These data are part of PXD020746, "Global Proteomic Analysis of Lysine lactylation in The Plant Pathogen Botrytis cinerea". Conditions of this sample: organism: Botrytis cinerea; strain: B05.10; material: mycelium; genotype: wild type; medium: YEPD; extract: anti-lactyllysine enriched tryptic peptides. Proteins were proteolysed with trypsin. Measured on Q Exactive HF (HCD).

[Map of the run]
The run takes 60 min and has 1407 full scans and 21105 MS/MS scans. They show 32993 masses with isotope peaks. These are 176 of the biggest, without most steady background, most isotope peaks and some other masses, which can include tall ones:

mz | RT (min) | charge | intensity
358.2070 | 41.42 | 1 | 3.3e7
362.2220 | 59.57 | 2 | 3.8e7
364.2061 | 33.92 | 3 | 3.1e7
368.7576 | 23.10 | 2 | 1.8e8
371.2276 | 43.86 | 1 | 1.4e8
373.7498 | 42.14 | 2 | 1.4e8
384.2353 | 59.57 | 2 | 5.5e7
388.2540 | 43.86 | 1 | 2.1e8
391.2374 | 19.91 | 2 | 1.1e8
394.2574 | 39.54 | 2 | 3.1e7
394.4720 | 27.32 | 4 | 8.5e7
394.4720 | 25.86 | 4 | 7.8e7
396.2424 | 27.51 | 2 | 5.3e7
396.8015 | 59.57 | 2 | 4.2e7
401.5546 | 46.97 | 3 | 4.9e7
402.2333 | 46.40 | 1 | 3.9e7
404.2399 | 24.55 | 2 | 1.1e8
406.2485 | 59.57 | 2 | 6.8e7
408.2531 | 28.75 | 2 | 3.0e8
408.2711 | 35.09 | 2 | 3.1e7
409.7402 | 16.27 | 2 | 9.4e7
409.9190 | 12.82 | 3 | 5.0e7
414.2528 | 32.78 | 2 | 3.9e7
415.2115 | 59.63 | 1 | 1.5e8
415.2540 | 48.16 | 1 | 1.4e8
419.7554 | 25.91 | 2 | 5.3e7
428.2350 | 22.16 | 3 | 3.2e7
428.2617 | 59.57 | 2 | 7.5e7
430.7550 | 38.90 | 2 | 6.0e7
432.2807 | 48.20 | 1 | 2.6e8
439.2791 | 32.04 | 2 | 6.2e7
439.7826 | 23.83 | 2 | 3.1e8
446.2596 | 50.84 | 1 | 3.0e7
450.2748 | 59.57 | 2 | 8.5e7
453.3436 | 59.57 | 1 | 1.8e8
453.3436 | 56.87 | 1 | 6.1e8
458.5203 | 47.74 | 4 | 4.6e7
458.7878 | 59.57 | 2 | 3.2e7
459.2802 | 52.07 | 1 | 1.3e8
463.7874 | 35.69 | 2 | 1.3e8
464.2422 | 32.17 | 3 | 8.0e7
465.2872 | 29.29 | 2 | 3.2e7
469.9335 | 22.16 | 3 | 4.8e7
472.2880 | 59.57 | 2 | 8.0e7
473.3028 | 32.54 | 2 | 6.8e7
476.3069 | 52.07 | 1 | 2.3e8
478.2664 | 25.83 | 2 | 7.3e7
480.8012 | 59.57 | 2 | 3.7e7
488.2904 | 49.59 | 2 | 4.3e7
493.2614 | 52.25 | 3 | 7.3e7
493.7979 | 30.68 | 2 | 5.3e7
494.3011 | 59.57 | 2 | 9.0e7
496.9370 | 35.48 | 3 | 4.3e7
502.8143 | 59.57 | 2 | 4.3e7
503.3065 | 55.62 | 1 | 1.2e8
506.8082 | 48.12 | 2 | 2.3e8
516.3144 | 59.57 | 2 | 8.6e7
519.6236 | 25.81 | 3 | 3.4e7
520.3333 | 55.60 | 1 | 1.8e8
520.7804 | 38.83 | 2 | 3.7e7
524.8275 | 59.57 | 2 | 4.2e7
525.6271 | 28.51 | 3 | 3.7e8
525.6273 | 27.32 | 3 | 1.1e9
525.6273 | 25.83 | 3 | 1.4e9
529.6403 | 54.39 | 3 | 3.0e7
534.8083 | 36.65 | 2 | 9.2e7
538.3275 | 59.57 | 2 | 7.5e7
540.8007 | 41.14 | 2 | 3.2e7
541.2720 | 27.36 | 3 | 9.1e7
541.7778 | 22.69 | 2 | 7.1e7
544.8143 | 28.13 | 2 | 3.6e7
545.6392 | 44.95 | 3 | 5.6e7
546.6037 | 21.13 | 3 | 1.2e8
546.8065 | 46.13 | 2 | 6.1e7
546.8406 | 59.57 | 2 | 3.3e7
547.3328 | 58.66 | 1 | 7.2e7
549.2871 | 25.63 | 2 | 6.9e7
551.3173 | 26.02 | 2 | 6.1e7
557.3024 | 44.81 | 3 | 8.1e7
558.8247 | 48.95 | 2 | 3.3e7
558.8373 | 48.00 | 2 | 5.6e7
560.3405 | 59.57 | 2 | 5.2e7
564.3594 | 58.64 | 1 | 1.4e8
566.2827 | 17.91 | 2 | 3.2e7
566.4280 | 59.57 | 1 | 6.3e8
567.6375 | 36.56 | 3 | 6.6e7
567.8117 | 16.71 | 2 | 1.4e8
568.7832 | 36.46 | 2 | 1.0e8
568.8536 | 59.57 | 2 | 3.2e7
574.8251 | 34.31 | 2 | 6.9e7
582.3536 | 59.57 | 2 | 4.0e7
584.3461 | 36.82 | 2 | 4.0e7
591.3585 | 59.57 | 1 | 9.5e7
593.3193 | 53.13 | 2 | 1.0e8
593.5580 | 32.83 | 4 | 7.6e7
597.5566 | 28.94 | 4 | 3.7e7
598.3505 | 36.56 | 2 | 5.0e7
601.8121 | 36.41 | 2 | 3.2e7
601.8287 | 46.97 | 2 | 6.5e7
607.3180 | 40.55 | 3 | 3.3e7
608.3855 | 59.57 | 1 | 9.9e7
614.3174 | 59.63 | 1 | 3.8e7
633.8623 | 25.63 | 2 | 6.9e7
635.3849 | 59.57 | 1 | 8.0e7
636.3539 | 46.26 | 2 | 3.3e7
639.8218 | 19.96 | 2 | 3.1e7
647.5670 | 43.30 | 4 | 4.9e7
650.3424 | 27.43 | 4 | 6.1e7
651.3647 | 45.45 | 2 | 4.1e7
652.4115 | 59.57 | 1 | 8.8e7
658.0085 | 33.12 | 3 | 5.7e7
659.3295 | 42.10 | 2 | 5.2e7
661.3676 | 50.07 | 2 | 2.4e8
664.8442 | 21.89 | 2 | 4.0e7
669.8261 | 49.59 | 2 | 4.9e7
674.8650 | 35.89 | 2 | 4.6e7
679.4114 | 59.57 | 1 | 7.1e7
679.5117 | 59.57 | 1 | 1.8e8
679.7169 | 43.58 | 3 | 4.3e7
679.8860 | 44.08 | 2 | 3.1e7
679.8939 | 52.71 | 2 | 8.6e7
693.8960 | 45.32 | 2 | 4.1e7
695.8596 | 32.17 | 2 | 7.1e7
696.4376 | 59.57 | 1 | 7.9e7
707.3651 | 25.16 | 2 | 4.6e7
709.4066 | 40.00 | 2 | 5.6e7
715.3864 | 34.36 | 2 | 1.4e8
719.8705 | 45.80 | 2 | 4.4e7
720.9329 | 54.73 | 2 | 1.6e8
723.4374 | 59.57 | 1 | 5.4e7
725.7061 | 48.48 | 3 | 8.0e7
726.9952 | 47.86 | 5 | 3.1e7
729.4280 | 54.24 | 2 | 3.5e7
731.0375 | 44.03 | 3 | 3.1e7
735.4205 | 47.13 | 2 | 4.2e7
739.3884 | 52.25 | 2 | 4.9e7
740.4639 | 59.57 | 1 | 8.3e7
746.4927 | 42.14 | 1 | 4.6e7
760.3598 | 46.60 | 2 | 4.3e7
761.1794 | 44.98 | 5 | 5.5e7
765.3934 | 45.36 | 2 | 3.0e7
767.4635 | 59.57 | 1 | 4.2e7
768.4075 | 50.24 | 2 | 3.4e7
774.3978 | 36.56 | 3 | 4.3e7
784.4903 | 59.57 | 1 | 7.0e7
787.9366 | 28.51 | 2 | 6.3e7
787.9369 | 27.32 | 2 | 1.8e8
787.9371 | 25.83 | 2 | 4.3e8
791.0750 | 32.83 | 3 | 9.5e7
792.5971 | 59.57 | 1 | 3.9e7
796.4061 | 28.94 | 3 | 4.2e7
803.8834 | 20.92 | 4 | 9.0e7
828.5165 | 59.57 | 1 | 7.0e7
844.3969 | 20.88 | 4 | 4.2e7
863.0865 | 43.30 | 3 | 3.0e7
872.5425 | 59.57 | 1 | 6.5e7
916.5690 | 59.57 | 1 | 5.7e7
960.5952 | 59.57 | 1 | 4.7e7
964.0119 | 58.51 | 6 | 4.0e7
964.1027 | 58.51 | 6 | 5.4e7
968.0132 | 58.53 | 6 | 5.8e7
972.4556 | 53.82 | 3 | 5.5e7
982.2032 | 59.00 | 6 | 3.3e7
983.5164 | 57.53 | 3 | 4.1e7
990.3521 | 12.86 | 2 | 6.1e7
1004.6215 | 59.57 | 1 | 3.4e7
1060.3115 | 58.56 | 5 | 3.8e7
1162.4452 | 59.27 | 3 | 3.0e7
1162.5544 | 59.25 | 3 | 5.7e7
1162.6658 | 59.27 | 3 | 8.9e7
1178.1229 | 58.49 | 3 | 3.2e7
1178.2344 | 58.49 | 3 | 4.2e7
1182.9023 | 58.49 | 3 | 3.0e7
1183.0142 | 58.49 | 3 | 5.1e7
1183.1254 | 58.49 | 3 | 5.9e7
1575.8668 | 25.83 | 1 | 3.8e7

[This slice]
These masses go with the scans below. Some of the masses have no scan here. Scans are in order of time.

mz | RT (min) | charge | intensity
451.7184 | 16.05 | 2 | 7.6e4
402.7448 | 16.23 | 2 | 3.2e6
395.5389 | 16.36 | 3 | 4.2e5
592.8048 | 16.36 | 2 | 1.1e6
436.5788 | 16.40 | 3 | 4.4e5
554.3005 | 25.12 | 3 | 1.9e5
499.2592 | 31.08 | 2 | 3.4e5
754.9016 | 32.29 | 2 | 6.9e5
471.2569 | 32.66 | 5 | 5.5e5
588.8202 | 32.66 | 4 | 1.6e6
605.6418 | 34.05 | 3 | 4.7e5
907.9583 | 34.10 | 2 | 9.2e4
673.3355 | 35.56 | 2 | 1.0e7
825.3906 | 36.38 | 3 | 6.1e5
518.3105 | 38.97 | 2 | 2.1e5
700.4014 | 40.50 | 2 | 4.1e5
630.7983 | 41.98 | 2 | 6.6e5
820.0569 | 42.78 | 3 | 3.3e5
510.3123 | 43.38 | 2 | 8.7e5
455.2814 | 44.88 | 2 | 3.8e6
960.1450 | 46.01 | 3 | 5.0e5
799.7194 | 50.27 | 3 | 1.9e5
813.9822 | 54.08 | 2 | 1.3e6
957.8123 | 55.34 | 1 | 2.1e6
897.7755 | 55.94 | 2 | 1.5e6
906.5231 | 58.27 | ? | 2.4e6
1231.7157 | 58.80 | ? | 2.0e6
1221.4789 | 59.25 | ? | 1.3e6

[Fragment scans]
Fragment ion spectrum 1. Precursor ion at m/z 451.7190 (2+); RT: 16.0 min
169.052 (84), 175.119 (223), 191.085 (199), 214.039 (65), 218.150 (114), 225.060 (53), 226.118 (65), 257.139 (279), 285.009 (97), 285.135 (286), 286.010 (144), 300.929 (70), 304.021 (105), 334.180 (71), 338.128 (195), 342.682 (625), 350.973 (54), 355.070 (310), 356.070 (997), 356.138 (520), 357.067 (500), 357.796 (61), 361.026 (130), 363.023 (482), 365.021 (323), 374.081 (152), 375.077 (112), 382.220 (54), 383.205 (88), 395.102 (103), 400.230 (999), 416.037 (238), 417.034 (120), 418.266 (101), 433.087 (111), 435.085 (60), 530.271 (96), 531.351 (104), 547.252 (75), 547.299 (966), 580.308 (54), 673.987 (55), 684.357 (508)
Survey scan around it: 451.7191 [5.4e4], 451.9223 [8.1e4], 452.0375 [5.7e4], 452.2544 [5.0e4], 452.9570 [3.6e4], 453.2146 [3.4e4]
Proposed peptide: SMHFPQR
Estimated probability: 95%
Matched peaks: 400.23 y3, 547.30 y4, 342.68 y5 2+, 356.14 b3, 684.36 y5, 285.14 internal-HF, 257.14 internal-HF-CO, 175.12 y1, 191.09 a2, 338.13 b3-H2O, 530.27 y4-NH3, 383.21 y3-NH3, 226.12 internal-PQ, 382.22 y3-H2O

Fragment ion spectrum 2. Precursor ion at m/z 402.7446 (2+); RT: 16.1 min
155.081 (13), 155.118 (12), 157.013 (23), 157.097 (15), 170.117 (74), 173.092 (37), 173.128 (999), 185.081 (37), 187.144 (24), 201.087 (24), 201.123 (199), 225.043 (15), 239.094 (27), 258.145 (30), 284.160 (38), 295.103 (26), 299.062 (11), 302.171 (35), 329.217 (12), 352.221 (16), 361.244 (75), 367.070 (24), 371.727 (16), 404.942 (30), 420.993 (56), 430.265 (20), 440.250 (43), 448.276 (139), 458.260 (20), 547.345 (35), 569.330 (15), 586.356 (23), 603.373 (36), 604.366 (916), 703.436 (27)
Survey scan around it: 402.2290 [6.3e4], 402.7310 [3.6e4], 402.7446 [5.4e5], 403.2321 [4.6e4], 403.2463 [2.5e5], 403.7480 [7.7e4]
Proposed peptide: TVGVSK[hydroxyisobutyryl]K
Estimated probability: 80%
Alternative assignments: TVGVSKK[hydroxyisobutyryl] (10%)
These differ only in where the modification sits.
Matched peaks under the best match: 173.13 a2, 604.37 y5, 201.12 b2, 448.28 y3, 361.24 y2, 284.16 internal-SK[hydroxyisobutyryl]-H2O, 302.17 internal-SK[hydroxyisobutyryl], 547.35 y4, 258.15 b3, 703.44 y6, 586.36 y5-H2O, 458.26 internal-GVSK[hydroxyisobutyryl], 430.27 y3-H2O, 352.22 y6 2+, 157.10 internal-VG

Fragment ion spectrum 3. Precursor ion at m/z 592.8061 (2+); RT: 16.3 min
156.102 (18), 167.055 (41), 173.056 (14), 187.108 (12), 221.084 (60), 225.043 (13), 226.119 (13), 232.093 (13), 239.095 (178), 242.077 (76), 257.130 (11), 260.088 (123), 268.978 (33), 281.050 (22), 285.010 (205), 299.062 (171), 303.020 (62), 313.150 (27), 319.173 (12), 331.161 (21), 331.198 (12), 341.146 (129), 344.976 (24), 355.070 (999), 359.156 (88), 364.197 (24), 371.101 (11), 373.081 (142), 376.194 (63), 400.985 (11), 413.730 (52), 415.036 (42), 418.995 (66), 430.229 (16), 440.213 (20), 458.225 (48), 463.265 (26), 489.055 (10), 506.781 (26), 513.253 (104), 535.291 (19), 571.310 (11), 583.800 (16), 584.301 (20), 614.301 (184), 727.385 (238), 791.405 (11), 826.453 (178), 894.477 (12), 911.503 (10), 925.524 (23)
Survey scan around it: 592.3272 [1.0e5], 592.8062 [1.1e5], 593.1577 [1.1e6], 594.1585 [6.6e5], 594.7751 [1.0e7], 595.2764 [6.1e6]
Proposed peptide: DGSVVLTHGGSR
Estimated probability: 99%
Matched peaks: 727.39 y7, 614.30 y6, 826.45 y8, 341.15 b4-H2O, 260.09 b3, 513.25 y5, 359.16 b4, 242.08 b3-H2O, 376.19 y4, 413.73 y8 2+, 458.23 b5, 506.78 y10 2+, 463.27 y9 2+, 364.20 y7 2+, 925.52 y9, 331.16 a4, 584.30 precursor-H2O 2+ M+1, 440.21 b5-H2O, 535.29 y11 2+, 430.23 a5, 583.80 precursor-H2O 2+, 173.06 b2, 232.09 a3, 187.11 internal-SV, 319.17 y3, 571.31 b6, 791.41 b8-H2O

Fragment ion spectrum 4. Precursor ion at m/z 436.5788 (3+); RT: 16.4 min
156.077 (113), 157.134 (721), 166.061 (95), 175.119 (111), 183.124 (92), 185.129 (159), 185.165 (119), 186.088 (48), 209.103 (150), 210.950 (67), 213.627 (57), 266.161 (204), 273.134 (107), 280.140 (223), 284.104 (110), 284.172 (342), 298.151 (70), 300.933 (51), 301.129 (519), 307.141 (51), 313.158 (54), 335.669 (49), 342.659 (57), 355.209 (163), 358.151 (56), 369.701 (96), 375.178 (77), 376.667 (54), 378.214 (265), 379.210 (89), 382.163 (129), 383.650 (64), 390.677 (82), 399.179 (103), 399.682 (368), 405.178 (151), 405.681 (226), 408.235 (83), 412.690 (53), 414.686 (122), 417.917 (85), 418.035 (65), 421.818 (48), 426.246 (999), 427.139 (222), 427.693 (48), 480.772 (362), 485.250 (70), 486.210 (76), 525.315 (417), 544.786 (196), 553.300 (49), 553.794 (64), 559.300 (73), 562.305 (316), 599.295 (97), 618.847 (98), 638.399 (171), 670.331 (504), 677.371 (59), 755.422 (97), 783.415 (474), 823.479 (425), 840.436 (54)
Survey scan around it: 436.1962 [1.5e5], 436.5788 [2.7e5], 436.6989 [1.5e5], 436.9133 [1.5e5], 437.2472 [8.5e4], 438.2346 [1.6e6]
Proposed peptide: ALYHGQLVAAHK
Estimated probability: 99%
Matched peaks: 426.25 y4, 157.13 a2, 301.13 internal-YH, 670.33 b6, 783.42 b7, 823.48 y8, 525.32 y5, 480.77 y9 2+, 284.17 y2, 562.31 y10 2+, 280.14 internal-AAH, 266.16 y2-H2O, 638.40 y6, 355.21 y3, 185.13 b2, 209.10 internal-AH, 273.13 internal-YH-CO, 618.85 y11 2+, 755.42 a7, 379.21 internal-VAAH, 408.24 y4-H2O, 486.21 internal-YHGQ, 485.25 b4, 553.79 y10-NH3 2+, 213.63 y4 2+, 358.15 internal-YHG, 335.67 b6 2+, 186.09 internal-GQ

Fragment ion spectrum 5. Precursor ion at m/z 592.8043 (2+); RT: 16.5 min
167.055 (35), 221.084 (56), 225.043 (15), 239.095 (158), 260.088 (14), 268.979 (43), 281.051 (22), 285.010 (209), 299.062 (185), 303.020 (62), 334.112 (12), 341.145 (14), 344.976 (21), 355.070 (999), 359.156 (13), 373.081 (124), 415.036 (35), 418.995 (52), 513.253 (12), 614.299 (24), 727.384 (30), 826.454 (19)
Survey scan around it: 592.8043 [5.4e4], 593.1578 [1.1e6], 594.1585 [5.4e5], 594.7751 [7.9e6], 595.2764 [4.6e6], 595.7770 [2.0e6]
The same precursor as scan 3 and at about the same time. Recurring here: that scan's b3, b4, y5, y6, y7 and y8.
Proposed peptide: DGSVVLTHGGSR
Estimated probability: 90%
Matched peaks: 727.38 y7, 614.30 y6, 826.45 y8, 260.09 b3, 341.15 b4-H2O, 359.16 b4, 513.25 y5

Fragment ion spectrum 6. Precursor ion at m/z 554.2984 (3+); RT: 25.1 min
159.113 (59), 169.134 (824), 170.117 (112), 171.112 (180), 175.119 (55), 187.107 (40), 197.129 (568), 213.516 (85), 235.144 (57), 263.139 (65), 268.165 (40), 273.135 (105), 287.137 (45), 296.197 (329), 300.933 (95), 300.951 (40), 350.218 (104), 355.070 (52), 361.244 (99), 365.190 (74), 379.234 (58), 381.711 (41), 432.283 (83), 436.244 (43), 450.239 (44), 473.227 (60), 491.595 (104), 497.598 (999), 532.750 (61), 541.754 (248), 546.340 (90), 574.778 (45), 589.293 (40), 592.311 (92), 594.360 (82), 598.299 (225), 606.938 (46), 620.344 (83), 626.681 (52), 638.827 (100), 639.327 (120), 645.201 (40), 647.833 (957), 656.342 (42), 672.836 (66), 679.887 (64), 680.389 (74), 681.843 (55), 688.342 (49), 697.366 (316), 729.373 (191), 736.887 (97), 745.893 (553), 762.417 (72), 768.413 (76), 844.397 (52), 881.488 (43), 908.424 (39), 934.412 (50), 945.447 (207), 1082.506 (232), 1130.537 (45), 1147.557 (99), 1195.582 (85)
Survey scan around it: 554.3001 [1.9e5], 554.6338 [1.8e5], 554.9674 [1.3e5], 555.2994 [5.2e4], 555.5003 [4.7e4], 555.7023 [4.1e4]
Proposed peptide: GIPVVLHTDHC[Carbamidomethyl]AK[hydroxyisobutyryl]K
Estimated probability: 85%
Alternative assignments: none of these (15%)
Matched peaks: 497.60 y12 3+, 647.83 y10 2+, 169.13 internal-PV-CO, 197.13 internal-PV, 745.89 y12 2+, 296.20 internal-PVV, 697.37 y11 2+, 541.75 y8 2+, 1082.51 y8, 598.30 y9 2+, 945.45 y7, 729.37 y5, 171.11 b2, 639.33 y10-NH3 2+, 350.22 internal-VLH, 638.83 y10-H2O 2+, 361.24 y2, 736.89 y12-H2O 2+, 592.31 y4, 546.34 internal-PVVLH, 1195.58 y9, 432.28 y3, 365.19 y5 2+, 532.75 y8-H2O 2+, 473.23 y7 2+, 844.40 y6, 589.29 y9-H2O 2+, 268.17 b3

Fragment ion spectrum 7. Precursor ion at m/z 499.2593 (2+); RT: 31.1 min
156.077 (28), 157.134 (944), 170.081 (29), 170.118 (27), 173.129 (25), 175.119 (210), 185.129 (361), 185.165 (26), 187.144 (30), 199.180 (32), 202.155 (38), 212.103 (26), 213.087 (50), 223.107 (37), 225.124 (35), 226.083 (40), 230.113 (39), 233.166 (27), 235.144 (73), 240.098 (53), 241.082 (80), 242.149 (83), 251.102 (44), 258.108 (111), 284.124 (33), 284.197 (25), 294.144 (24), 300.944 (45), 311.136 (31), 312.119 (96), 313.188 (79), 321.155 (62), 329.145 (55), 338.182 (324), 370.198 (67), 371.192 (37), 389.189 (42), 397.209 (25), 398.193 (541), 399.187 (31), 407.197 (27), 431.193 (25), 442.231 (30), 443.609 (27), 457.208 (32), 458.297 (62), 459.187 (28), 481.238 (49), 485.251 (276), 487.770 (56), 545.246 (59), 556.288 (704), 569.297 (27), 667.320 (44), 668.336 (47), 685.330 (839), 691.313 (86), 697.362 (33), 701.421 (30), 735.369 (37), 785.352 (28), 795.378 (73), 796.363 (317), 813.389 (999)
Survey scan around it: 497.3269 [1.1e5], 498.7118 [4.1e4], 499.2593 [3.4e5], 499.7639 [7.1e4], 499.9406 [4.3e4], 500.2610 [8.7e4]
Proposed peptide: ALQEAFYR
Estimated probability: 99%
Matched peaks: 813.39 y6, 157.13 a2, 685.33 y5, 556.29 y4, 398.19 y6-H2O 2+, 185.13 b2, 338.18 y2, 796.36 y6-NH3, 485.25 y3, 175.12 y1, 258.11 internal-QE, 242.15 internal-LQ, 313.19 b3, 795.38 y6-H2O, 321.16 y2-NH3, 329.15 internal-QEA, 240.10 internal-QE-H2O, 667.32 y5-H2O, 230.11 internal-QE-CO, 371.19 internal-LQE, 311.14 internal-QEA-H2O, 442.23 b4, 407.20 y6 2+

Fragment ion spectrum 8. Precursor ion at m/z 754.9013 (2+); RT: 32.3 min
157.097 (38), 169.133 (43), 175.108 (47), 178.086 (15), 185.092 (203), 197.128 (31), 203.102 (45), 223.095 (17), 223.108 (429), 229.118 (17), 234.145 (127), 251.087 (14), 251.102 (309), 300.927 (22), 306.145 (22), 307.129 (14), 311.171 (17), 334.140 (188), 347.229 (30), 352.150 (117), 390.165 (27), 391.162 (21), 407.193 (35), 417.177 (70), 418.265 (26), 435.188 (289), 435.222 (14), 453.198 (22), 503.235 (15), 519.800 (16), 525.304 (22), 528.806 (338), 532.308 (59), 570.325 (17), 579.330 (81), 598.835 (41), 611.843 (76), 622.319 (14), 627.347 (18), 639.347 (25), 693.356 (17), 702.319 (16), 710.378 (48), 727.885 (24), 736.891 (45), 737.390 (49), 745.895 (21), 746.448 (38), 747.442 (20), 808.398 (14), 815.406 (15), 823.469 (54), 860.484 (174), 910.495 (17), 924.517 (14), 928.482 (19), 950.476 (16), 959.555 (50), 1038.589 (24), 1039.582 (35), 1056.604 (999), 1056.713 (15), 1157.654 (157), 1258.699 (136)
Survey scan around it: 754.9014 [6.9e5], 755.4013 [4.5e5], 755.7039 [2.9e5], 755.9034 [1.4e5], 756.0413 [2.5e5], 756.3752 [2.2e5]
Proposed peptide: SYTTPVNK[hydroxyisobutyryl]NAISK
Estimated probability: 90%
Matched peaks: 1056.60 y9, 223.11 a2, 528.81 y9 2+, 251.10 b2, 435.19 b4-H2O, 185.09 internal-TT-H2O, 334.14 b3-H2O, 860.48 y7, 1157.65 y10, 1258.70 y11, 234.15 y2, 352.15 b3, 579.33 y10 2+, 532.31 y5, 959.56 y8, 710.38 internal-PVNK[hydroxyisobutyryl]NA, 175.11 internal-TT-CO, 203.10 internal-TT, 169.13 internal-PV-CO, 1039.58 y9-NH3, 197.13 internal-PV, 347.23 y3, 418.27 y4, 639.35 internal-PVNK[hydroxyisobutyryl]N, 1038.59 y9-H2O, 525.30 internal-PVNK[hydroxyisobutyryl], 453.20 b4, 745.90 precursor-H2O 2+, 311.17 internal-PVN, 570.33 y10-H2O 2+, 519.80 y9-H2O 2+

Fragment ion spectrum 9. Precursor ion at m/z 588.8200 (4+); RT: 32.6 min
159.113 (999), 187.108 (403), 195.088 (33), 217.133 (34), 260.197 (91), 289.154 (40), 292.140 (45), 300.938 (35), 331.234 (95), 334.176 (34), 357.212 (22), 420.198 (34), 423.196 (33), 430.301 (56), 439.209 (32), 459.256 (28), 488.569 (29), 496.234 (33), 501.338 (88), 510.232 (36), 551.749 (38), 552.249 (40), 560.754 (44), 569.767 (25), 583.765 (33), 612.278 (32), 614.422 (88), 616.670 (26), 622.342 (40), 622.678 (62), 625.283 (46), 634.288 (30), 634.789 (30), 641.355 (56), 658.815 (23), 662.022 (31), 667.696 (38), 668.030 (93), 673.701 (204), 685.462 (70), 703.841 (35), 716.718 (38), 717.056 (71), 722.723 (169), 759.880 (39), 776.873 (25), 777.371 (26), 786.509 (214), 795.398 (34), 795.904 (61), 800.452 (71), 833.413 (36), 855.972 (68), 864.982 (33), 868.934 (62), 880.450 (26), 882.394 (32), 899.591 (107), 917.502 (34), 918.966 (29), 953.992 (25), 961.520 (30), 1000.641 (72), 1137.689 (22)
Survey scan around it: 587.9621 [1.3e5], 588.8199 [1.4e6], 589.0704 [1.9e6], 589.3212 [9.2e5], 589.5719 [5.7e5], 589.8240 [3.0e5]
Proposed peptide: SVFPGHQGGPHNHTITALAVALK
Estimated probability: 99%
Matched peaks: 159.11 a2, 187.11 b2, 786.51 y8, 673.70 y20 3+, 722.72 y21 3+, 899.59 y9, 331.23 y3, 260.20 y2, 501.34 y5, 614.42 y6, 1000.64 y10, 800.45 y16 2+, 685.46 y7, 855.97 y17-NH3 2+, 622.68 y18 3+ M+1, 641.36 y19 3+, 430.30 y4, 292.14 internal-PGH, 622.34 y18 3+, 420.20 internal-PGHQ, 334.18 b3, 195.09 internal-GH, 439.21 internal-FPGH, 961.52 y19 2+, 357.21 internal-TALA, 1137.69 y11

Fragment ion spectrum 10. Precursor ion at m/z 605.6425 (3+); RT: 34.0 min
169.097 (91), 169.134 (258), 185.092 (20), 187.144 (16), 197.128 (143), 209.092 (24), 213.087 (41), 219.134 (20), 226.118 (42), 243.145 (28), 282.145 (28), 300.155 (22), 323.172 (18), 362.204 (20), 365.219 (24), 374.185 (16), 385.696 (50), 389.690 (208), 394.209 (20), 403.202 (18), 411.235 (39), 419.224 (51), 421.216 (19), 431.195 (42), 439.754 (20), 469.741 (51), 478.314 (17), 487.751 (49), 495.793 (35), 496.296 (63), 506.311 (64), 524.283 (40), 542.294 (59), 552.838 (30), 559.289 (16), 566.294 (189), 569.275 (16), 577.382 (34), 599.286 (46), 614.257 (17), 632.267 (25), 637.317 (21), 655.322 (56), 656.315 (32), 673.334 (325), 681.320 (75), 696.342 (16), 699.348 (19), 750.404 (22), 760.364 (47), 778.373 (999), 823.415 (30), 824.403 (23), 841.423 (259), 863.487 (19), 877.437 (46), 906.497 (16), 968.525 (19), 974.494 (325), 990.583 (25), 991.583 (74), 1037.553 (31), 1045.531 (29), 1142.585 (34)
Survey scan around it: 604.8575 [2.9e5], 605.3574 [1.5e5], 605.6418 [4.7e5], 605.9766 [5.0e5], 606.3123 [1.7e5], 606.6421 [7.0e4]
Proposed peptide: NKPTTMPAPVPDFGGGTK
Estimated probability: 99%
Matched peaks: 778.37 y8, 673.33 b6, 974.49 y10, 841.42 b8, 169.13 internal-PV-CO, 389.69 y8 2+, 566.29 y6, 197.13 internal-PV, 169.10 internal-PA, 681.32 y7, 542.29 b5, 655.32 b6-H2O, 419.22 y5, 469.74 b9 2+, 385.70 b7 2+, 487.75 y10 2+, 760.36 y8-H2O, 599.29 internal-PTTMPA, 877.44 y9, 226.12 b2-NH3, 431.20 internal-PTTM, 213.09 internal-PD, 524.28 b5-H2O, 1142.59 y12, 1037.55 b10, 823.42 b8-H2O, 1045.53 y11, 243.15 b2, 282.15 internal-PTT-H2O, 365.22 internal-PAPV, 824.40 b8-NH3, 300.16 internal-PTT, 637.32 y13 2+, 185.09 internal-PD-CO, 362.20 y4, 421.22 b8 2+, 323.17 b3-NH3, 559.29 b11-NH3 2+

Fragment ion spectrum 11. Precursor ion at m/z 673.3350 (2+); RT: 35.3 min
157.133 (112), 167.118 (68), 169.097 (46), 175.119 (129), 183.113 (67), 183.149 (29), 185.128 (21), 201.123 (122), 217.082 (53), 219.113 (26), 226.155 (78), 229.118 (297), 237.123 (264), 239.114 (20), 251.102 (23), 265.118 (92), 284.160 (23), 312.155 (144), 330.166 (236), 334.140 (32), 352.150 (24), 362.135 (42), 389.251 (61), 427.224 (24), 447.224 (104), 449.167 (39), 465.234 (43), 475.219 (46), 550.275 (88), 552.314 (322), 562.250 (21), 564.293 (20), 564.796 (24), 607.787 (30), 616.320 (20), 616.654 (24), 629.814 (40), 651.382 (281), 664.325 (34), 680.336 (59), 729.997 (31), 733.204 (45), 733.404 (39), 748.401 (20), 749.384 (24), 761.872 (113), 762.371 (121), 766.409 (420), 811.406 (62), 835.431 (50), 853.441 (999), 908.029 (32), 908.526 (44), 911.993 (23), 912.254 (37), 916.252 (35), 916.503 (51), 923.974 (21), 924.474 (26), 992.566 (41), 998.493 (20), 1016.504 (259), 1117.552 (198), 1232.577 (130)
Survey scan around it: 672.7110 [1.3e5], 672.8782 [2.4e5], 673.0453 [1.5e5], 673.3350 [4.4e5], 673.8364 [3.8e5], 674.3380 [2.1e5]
Proposed peptide: LDTYSDVYK[hydroxyisobutyryl]R
Estimated probability: 90%
Matched peaks: 853.44 y6, 766.41 y5, 552.31 y3, 229.12 b2, 651.38 y4, 237.12 internal-TY-CO, 1016.50 y7, 330.17 b3, 1117.55 y8, 312.16 b3-H2O, 1232.58 y9, 175.12 y1, 201.12 a2, 265.12 internal-TY, 550.28 y8-H2O 2+, 389.25 y2, 217.08 internal-DT, 835.43 y6-H2O, 475.22 b4-H2O, 664.33 precursor-H2O 2+, 334.14 internal-TYS-H2O, 607.79 y9-H2O 2+, 749.38 y5-NH3, 352.15 internal-TYS, 427.22 y6 2+, 251.10 internal-YS, 562.25 b5-H2O, 998.49 y7-H2O, 748.40 y5-H2O

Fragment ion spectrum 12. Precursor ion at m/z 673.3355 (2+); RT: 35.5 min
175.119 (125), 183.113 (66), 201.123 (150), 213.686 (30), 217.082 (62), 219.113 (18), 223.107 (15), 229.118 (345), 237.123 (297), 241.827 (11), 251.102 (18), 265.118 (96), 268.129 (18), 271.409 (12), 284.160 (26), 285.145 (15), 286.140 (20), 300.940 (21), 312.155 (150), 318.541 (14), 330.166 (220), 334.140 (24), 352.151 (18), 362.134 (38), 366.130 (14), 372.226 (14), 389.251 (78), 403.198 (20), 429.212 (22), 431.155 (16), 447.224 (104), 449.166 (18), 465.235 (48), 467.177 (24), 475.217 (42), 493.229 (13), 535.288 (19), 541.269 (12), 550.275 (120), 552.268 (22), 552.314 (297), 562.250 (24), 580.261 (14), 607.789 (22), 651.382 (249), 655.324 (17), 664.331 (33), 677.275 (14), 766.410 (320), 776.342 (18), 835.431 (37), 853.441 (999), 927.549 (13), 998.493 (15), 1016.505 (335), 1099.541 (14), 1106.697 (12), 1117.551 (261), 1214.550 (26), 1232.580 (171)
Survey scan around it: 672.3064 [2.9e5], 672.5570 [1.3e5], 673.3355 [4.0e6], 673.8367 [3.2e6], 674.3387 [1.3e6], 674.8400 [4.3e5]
The same precursor as scan 11 and at about the same time. Shared peaks include that scan's y2, y3, y4, y5, y6, y7, y8 and y9.
Proposed peptide: LDTYSDVYK[hydroxyisobutyryl]R
Estimated probability: 90%
Matched peaks: 853.44 y6, 229.12 b2, 1016.51 y7, 766.41 y5, 237.12 internal-TY-CO, 552.31 y3, 1117.55 y8, 651.38 y4, 330.17 b3, 1232.58 y9, 201.12 a2, 312.16 b3-H2O, 175.12 y1, 550.28 y8-H2O 2+, 265.12 internal-TY, 389.25 y2, 217.08 internal-DT, 465.24 a4, 475.22 b4-H2O, 835.43 y6-H2O, 664.33 precursor-H2O 2+, 467.18 internal-DTYS, 562.25 b5-H2O, 334.14 internal-TYS-H2O, 607.79 y9-H2O 2+, 552.27 a5, 535.29 y3-NH3, 352.15 internal-TYS, 776.34 b7-H2O, 251.10 internal-YS, 223.11 internal-YS-CO, 998.49 y7-H2O, 372.23 y2-NH3, 1099.54 y8-H2O, 366.13 internal-YSD, 677.28 b6-H2O, 580.26 b5, 493.23 b4

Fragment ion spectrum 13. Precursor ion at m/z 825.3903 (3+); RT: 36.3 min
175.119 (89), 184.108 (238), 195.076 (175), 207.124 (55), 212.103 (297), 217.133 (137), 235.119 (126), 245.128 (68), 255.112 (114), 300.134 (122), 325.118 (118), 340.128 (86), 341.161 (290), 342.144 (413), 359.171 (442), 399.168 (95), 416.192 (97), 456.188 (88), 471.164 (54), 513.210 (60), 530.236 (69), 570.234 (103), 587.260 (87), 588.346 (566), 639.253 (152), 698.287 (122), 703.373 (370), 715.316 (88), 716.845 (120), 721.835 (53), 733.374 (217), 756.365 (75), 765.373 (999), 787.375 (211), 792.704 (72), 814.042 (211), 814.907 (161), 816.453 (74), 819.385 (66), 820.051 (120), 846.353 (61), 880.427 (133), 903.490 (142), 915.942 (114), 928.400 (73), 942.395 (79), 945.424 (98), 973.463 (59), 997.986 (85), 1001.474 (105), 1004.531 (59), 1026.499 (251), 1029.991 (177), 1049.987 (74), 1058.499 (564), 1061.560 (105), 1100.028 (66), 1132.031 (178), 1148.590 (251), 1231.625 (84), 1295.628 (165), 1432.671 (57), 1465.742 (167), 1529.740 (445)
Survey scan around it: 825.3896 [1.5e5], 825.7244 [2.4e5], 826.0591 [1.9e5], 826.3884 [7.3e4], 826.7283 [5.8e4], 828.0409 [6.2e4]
Proposed peptide: NPFGGGNAMVPHM[Oxidation]SGTSLDAQK[hydroxyisobutyryl]R
Estimated probability: 85%
Alternative assignments: none of these (15%)
Matched peaks: 765.37 y13 2+, 588.35 y4, 1058.50 y20 2+, 1529.74 y13, 359.17 b3, 342.14 b3-NH3, 703.37 y5, 212.10 b2, 341.16 b3-H2O, 1148.59 y10, 1026.50 y20-CH4SO 2+, 184.11 a2, 733.37 y13-CH4SO 2+, 787.38 y22 3+, 1132.03 y21 2+, 1029.99 y19 2+, 195.08 b2-NH3, 1465.74 y13-CH4SO, 1295.63 y11, 814.91 y14 2+, 903.49 y7, 217.13 internal-PF-CO, 880.43 y15 2+, 235.12 internal-PH, 698.29 b8-NH3, 716.85 y12 2+, 915.94 y16 2+, 1001.47 y18 2+, 1061.56 y9, 945.42 b10, 416.19 b4, 399.17 b4-NH3, 175.12 y1, 456.19 b5-NH3, 715.32 b8, 997.99 y19-CH4SO 2+, 1231.63 y11-CH4SO, 756.37 y13-H2O 2+, 816.45 y6, 1049.99 y20-NH3 2+, 928.40 b10-NH3, 530.24 b6, 245.13 internal-PF, 1100.03 y21-CH4SO 2+, 819.39 precursor-H2O 3+, 846.35 b9, 513.21 b6-NH3, 1004.53 y8, 207.12 internal-PH-CO

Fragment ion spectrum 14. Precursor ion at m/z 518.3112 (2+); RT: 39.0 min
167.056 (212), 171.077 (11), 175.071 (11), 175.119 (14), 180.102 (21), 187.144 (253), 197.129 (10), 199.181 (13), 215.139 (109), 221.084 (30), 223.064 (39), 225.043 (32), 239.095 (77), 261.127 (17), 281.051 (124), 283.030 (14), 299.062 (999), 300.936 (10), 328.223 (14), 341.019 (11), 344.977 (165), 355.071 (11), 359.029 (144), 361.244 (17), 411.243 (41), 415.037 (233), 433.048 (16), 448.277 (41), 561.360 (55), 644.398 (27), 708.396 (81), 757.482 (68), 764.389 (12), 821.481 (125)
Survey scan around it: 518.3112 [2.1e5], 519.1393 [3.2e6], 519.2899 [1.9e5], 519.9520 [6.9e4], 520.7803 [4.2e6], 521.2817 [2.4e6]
Proposed peptide: TLLM[Oxidation]LSK[hydroxyisobutyryl]K
Estimated probability: 85%
Alternative assignments: none of these (15%)
Matched peaks: 187.14 a2, 821.48 y6, 215.14 b2, 708.40 y5, 757.48 y6-CH4SO, 561.36 y4, 411.24 y6 2+, 448.28 y3, 644.40 y5-CH4SO, 361.24 y2, 328.22 b3, 197.13 b2-H2O

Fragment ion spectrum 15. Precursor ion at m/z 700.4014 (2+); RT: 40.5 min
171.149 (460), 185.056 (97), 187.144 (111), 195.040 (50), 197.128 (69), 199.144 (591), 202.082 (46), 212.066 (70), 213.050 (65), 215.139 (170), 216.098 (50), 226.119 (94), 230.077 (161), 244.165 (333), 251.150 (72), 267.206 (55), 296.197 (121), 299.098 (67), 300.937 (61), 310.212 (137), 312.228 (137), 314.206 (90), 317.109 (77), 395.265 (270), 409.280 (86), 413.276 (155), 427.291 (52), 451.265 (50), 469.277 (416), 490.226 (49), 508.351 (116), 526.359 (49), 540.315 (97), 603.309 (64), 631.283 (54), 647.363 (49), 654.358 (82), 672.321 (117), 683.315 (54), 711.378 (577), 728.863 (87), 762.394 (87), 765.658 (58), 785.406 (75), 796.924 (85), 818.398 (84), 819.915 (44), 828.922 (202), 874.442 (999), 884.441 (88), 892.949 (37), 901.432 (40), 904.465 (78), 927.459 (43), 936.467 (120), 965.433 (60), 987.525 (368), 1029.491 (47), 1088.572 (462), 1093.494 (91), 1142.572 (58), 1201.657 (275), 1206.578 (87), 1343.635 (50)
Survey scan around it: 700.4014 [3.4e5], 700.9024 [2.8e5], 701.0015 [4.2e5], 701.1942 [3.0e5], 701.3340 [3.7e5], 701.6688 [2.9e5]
Proposed peptide: VVLTLYGNAPQPK
Estimated probability: 99%
Matched peaks: 874.44 y8, 199.14 b2, 711.38 y7, 1088.57 y10, 171.15 a2, 469.28 y4, 987.53 y9, 244.17 y2, 1201.66 y11, 395.27 b4-H2O, 215.14 internal-LT, 413.28 b4, 312.23 b3, 296.20 internal-VLT-H2O, 508.35 b5-H2O, 187.14 internal-LT-CO, 540.32 y5, 226.12 internal-PQ, 314.21 internal-VLT, 654.36 y6, 197.13 internal-LT-H2O, 427.29 internal-VLTL, 451.27 y4-H2O, 526.36 b5

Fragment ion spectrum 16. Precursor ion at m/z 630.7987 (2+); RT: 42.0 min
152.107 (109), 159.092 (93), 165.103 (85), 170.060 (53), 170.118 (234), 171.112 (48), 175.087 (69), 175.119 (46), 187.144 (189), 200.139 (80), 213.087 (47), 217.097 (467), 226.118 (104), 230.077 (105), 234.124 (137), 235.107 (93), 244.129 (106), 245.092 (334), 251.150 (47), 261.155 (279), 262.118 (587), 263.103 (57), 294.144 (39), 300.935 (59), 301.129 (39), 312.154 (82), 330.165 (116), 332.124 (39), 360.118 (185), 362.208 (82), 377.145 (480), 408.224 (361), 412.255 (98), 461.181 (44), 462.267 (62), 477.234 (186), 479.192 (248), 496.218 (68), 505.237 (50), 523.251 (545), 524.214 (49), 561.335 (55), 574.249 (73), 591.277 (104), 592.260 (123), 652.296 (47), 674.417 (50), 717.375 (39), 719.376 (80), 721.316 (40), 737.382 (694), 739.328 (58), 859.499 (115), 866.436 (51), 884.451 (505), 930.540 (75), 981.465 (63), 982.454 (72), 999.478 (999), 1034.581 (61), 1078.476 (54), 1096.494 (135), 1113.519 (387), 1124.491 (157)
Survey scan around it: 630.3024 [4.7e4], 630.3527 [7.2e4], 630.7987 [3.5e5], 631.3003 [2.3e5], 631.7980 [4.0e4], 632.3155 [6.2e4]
Proposed peptide: FNDFK[hydroxyisobutyryl]DFNK
Estimated probability: 90%
Matched peaks: 999.48 y7, 737.38 y5, 262.12 b2, 523.25 y4, 884.45 y6, 377.15 b3, 1113.52 y8, 408.22 y3, 245.09 b2-NH3, 261.16 y2, 477.23 internal-DFK[hydroxyisobutyryl], 360.12 b3-NH3, 234.12 a2, 592.26 internal-DFK[hydroxyisobutyryl]D, 330.17 internal-K[hydroxyisobutyryl]D, 244.13 y2-NH3, 230.08 internal-ND, 591.28 internal-NDFK[hydroxyisobutyryl], 235.11 internal-DF-CO, 362.21 internal-FK[hydroxyisobutyryl], 719.38 y5-H2O, 982.45 y7-NH3, 496.22 a4, 981.47 y7-H2O, 263.10 internal-DF, 866.44 y6-H2O, 505.24 y4-H2O, 524.21 b4, 721.32 b5-NH3

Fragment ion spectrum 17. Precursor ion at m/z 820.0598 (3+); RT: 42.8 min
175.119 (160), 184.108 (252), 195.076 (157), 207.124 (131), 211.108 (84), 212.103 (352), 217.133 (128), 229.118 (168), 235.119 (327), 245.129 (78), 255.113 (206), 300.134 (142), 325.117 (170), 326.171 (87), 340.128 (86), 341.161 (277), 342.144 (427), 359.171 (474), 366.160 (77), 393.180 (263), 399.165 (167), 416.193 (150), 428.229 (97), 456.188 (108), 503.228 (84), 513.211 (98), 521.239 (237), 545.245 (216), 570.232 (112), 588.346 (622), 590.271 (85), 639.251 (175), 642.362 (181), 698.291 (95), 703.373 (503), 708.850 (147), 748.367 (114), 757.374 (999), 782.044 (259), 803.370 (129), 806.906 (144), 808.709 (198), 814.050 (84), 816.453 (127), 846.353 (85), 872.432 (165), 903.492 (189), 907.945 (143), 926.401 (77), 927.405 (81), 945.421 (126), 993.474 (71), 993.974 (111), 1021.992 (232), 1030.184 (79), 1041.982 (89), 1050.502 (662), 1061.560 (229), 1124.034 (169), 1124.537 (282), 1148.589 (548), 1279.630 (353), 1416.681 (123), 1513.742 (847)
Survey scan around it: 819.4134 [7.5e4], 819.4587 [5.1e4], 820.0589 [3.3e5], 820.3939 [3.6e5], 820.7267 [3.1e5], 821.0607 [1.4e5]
Relative to scan 13, the neutral mass is about 15.99 Da lighter. Recurring here: that scan's b10, y1, y4, y5, y6, y7, y9 and y10. Shifted by that mass, divided by the ion's charge: scan 13's y11 to 1279.63, y12 2+ to 708.85, y13 to 1513.74, y13 2+ to 757.37, y14 2+ to 806.91.
Proposed peptide: NPFGGGNAMVPHMSGTSLDAQK[hydroxyisobutyryl]R
Estimated probability: 85%
Alternative assignments: none of these (15%)
Matched peaks: 757.37 y13 2+, 1513.74 y13, 1050.50 y20 2+, 588.35 y4, 1148.59 y10, 703.37 y5, 359.17 b3, 342.14 b3-NH3, 1279.63 y11, 212.10 b2, 235.12 internal-PH, 1124.54 y21 2+ M+1, 341.16 b3-H2O, 782.04 y22 3+, 184.11 a2, 1021.99 y19 2+, 1061.56 y9, 903.49 y7, 1124.03 y21 2+, 229.12 internal-LD, 399.17 b4-NH3, 872.43 y15 2+, 175.12 y1, 195.08 b2-NH3, 416.19 b4, 708.85 y12 2+, 806.91 y14 2+, 907.95 y16 2+, 207.12 internal-PH-CO, 217.13 internal-PF-CO, 816.45 y6, 945.42 b10, 1416.68 y12, 748.37 y13-H2O 2+, 993.97 y18 2+ M+1, 456.19 b5-NH3, 513.21 b6-NH3, 698.29 b8-NH3, 1041.98 y20-NH3 2+, 846.35 b9, 590.27 b12 2+, 814.05 precursor-H2O 3+, 927.41 b10-H2O, 245.13 internal-PF, 366.16 internal-PHM, 993.47 y18 2+

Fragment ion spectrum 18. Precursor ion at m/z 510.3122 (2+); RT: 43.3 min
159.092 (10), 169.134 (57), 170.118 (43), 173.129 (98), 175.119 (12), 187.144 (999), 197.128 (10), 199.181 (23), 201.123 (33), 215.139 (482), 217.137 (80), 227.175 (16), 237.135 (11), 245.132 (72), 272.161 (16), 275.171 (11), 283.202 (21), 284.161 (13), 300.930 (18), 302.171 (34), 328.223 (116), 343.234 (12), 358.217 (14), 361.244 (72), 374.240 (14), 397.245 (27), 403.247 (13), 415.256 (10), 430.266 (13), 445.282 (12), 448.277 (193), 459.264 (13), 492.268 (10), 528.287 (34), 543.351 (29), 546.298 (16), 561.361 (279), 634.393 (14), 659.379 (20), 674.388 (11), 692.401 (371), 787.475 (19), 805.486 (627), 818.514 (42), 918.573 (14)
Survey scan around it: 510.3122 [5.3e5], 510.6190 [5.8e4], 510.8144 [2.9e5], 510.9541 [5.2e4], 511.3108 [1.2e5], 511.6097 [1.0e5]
Relative to scan 14, this peptide measures about 16.00 Da lighter. The peaks in common include scan 14's b2, b3, y2, y3 and y4. Moved by the same mass, divided by the ion's charge: scan 14's y5 to 692.40, y6 to 805.49, y6 2+ to 403.25.
Proposed peptide: TLLMLSK[hydroxyisobutyryl]K
Estimated probability: 90%
Matched peaks: 187.14 a2, 805.49 y6, 215.14 b2, 692.40 y5, 561.36 y4, 448.28 y3, 328.22 b3, 173.13 internal-LS-CO, 217.14 internal-LM-CO, 245.13 internal-LM, 361.24 y2, 302.17 internal-SK[hydroxyisobutyryl], 201.12 internal-LS, 543.35 y4-H2O, 397.25 internal-LSK[hydroxyisobutyryl]-H2O, 199.18 internal-LL-CO, 659.38 b6, 787.48 y6-H2O, 546.30 internal-MLSK[hydroxyisobutyryl], 227.18 internal-LL, 358.22 internal-LLM, 918.57 y7, 430.27 y3-H2O, 403.25 y6 2+, 459.26 b4, 284.16 internal-SK[hydroxyisobutyryl]-H2O, 343.23 y2-H2O, 674.39 y5-H2O, 415.26 internal-LSK[hydroxyisobutyryl], 197.13 b2-H2O

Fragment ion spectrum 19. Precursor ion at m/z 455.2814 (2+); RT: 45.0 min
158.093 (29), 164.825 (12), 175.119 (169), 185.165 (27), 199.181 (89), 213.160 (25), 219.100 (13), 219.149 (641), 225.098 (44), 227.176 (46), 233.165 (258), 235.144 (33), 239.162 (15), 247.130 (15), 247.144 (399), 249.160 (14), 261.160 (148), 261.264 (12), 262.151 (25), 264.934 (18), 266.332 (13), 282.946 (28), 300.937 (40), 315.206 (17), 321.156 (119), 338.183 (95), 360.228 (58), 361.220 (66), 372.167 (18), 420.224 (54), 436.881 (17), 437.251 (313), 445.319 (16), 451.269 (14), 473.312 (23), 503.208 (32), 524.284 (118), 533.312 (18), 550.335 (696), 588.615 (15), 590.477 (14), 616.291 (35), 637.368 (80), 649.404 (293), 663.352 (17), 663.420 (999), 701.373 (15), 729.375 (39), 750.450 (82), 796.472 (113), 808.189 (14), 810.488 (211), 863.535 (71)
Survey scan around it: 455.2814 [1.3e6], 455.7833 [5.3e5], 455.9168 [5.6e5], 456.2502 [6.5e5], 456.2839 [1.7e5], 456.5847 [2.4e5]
Proposed peptide: IFVIVYR
Estimated probability: 40%
Alternative assignments: VFIIVYR (25%); VFLIVYR (25%)
Matched peaks under the best match: 550.34 y4, 219.15 internal-FV-CO, 247.14 internal-FV, 437.25 y3, 649.40 y5, 233.17 a2, 175.12 y1, 261.16 b2, 321.16 y2-NH3, 796.47 y6, 338.18 y2, 360.23 b3, 420.22 y3-NH3, 158.09 y1-NH3, 185.17 internal-VI-CO, 213.16 internal-VI, 473.31 b4, 533.31 y4-NH3, 445.32 a4
Probably mixed in: MFSHILIYVSR [z=3] - 262.15 y2, 361.22 y3, 503.21 b4, 524.28 y4, 616.29 b5, 637.37 y5, 729.38 b6, 750.45 y6, 863.54 y7

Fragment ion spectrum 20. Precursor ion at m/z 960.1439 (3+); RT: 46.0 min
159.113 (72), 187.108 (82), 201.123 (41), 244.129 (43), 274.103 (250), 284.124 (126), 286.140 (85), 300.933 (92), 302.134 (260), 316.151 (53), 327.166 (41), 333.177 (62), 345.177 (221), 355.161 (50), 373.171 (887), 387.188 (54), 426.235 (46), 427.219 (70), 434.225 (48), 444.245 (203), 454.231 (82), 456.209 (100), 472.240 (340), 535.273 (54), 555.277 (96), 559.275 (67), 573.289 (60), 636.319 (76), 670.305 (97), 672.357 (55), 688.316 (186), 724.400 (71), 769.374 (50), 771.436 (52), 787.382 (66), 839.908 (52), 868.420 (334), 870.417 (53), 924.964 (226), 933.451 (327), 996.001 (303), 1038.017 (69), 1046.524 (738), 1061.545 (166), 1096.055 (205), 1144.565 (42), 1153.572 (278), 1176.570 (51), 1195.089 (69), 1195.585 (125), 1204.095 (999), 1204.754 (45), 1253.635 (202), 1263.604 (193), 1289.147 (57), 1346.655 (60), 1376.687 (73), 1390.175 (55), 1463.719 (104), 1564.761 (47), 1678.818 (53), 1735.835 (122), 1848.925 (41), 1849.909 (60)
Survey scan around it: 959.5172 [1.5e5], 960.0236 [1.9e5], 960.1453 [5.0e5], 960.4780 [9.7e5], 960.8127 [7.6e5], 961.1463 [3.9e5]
Proposed peptide: VSDAVTDVTAALGNTSISDKPAETTTGEK
Estimated probability: 99%
Matched peaks: 1204.10 y24 2+, 373.17 b4, 1046.52 y21 2+, 472.24 b5, 868.42 y17 2+, 933.45 y9, 996.00 y20 2+, 1153.57 y23 2+, 302.13 b3, 274.10 internal-SDA, 924.96 y18 2+, 345.18 a4, 1096.06 y22 2+, 444.25 a5, 1253.64 y25 2+, 1263.60 y12, 688.32 b7, 1061.55 y10, 284.12 b3-H2O, 1195.59 y24-NH3 2+, 1735.84 y17, 1463.72 y14, 670.31 b7-H2O, 555.28 b6-H2O, 286.14 internal-DAV, 454.23 b5-H2O, 187.11 b2, 636.32 y6, 1376.69 y13, 159.11 a2, 1038.02 y21-NH3 2+, 1195.09 y24-H2O 2+, 787.38 b8, 333.18 y3, 573.29 b6, 1346.66 y27 2+, 1289.15 y26 2+, 1390.18 y28 2+, 387.19 internal-DAVT, 535.27 y5, 1678.82 y16, 316.15 y3-NH3, 870.42 b9-H2O, 839.91 y16 2+, 1176.57 y11, 355.16 b4-H2O, 769.37 b8-H2O, 434.23 y4, 1564.76 y15, 426.24 internal-KPAE, 244.13 internal-DK, 1144.57 y23-H2O 2+, 201.12 internal-VT, 1848.93 y18

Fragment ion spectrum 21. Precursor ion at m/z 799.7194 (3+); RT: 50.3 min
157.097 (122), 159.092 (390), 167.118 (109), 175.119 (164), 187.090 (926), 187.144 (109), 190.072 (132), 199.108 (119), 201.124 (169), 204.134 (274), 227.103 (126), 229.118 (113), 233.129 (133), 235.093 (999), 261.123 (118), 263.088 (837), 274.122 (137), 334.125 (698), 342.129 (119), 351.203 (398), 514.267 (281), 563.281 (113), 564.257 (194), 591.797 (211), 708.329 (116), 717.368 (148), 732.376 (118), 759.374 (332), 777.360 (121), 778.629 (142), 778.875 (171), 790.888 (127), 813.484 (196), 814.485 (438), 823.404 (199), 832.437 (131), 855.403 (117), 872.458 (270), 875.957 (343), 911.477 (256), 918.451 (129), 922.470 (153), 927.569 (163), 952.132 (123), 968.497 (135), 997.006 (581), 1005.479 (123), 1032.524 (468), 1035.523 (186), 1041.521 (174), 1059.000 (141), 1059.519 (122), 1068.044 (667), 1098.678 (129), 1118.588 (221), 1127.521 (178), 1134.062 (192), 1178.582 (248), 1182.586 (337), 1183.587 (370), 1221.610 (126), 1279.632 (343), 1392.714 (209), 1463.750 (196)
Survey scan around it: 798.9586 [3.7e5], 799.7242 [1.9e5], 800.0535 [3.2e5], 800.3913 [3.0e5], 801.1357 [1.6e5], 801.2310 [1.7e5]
Proposed peptide: MMAAGNASSLALTHEGEVLYFGK
Estimated probability: 90%
Matched peaks: 235.09 a2, 263.09 b2, 334.13 b3, 1068.04 y21 2+, 997.01 y19 2+, 1032.52 y20 2+, 351.20 y3, 1279.63 y11, 875.96 y16 2+, 514.27 y4, 204.13 y2, 911.48 y17 2+, 1178.58 y10, 1392.71 y12, 1463.75 y13, 1041.52 y9, 201.12 internal-SL, 274.12 internal-MAA, 968.50 y18 2+, 832.44 y15 2+, 1059.52 y21-NH3 2+, 732.38 y13 2+, 229.12 internal-EV

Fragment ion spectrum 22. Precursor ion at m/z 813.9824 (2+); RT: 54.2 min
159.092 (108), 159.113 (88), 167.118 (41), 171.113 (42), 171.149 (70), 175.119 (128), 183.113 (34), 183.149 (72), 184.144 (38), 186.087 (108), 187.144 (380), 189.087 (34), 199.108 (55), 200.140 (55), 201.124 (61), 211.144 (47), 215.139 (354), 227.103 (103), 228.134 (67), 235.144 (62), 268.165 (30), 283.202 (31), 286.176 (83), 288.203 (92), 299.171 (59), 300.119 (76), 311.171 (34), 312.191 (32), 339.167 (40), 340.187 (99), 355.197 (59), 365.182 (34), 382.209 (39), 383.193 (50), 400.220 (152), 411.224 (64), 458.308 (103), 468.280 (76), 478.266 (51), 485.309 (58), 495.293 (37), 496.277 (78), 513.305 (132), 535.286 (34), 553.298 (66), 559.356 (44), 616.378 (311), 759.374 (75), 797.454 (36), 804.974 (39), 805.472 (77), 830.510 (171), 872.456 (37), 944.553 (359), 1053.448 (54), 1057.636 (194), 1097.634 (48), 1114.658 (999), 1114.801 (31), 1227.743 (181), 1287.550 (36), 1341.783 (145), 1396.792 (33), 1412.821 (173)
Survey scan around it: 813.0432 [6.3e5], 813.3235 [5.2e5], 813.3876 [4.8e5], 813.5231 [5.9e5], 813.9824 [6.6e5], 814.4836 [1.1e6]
Proposed peptide: TLANLGLNK[hydroxyisobutyryl]GTGLLR
Estimated probability: 90%
Matched peaks: 1114.66 y10, 187.14 a2, 944.55 y8, 215.14 b2, 616.38 y6, 1057.64 y9, 1227.74 y11, 1412.82 y13, 830.51 y7, 400.22 b4, 1341.78 y12, 513.31 b5, 175.12 y1, 186.09 internal-AN, 458.31 y4, 288.20 y2, 286.18 b3, 496.28 b5-NH3, 805.47 precursor-NH3 2+, 228.13 internal-NL, 553.30 b6-NH3, 299.17 internal-LAN, 485.31 a5, 200.14 internal-NL-CO, 383.19 b4-NH3, 1097.63 y10-NH3, 559.36 y5, 171.11 internal-LG, 382.21 b4-H2O, 804.97 precursor-H2O 2+, 495.29 b5-H2O, 797.45 b8, 268.17 b3-H2O

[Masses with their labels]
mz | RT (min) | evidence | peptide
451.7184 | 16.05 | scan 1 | SMHFPQR
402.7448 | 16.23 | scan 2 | TVGVSK[hydroxyisobutyryl]K (site uncertain)
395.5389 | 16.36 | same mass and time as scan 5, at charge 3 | DGSVVLTHGGSR
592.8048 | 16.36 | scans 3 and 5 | DGSVVLTHGGSR
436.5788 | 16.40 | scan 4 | ALYHGQLVAAHK
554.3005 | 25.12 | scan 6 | GIPVVLHTDHC[Carbamidomethyl]AK[hydroxyisobutyryl]K
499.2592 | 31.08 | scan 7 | ALQEAFYR
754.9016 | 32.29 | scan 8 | SYTTPVNK[hydroxyisobutyryl]NAISK
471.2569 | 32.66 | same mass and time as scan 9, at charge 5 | SVFPGHQGGPHNHTITALAVALK
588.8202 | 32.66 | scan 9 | SVFPGHQGGPHNHTITALAVALK
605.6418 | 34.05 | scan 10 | NKPTTMPAPVPDFGGGTK
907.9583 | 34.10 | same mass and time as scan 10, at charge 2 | NKPTTMPAPVPDFGGGTK
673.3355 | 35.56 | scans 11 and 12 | LDTYSDVYK[hydroxyisobutyryl]R
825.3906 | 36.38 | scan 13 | NPFGGGNAMVPHM[Oxidation]SGTSLDAQK[hydroxyisobutyryl]R
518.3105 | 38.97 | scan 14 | TLLM[Oxidation]LSK[hydroxyisobutyryl]K
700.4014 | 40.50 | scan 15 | VVLTLYGNAPQPK
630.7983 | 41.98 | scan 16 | FNDFK[hydroxyisobutyryl]DFNK
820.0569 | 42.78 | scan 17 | NPFGGGNAMVPHMSGTSLDAQK[hydroxyisobutyryl]R
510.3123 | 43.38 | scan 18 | TLLMLSK[hydroxyisobutyryl]K
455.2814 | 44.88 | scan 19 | IFVIVYR (only a guess)
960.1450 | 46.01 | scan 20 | VSDAVTDVTAALGNTSISDKPAETTTGEK
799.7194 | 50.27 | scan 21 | MMAAGNASSLALTHEGEVLYFGK
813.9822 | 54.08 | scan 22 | TLANLGLNK[hydroxyisobutyryl]GTGLLR
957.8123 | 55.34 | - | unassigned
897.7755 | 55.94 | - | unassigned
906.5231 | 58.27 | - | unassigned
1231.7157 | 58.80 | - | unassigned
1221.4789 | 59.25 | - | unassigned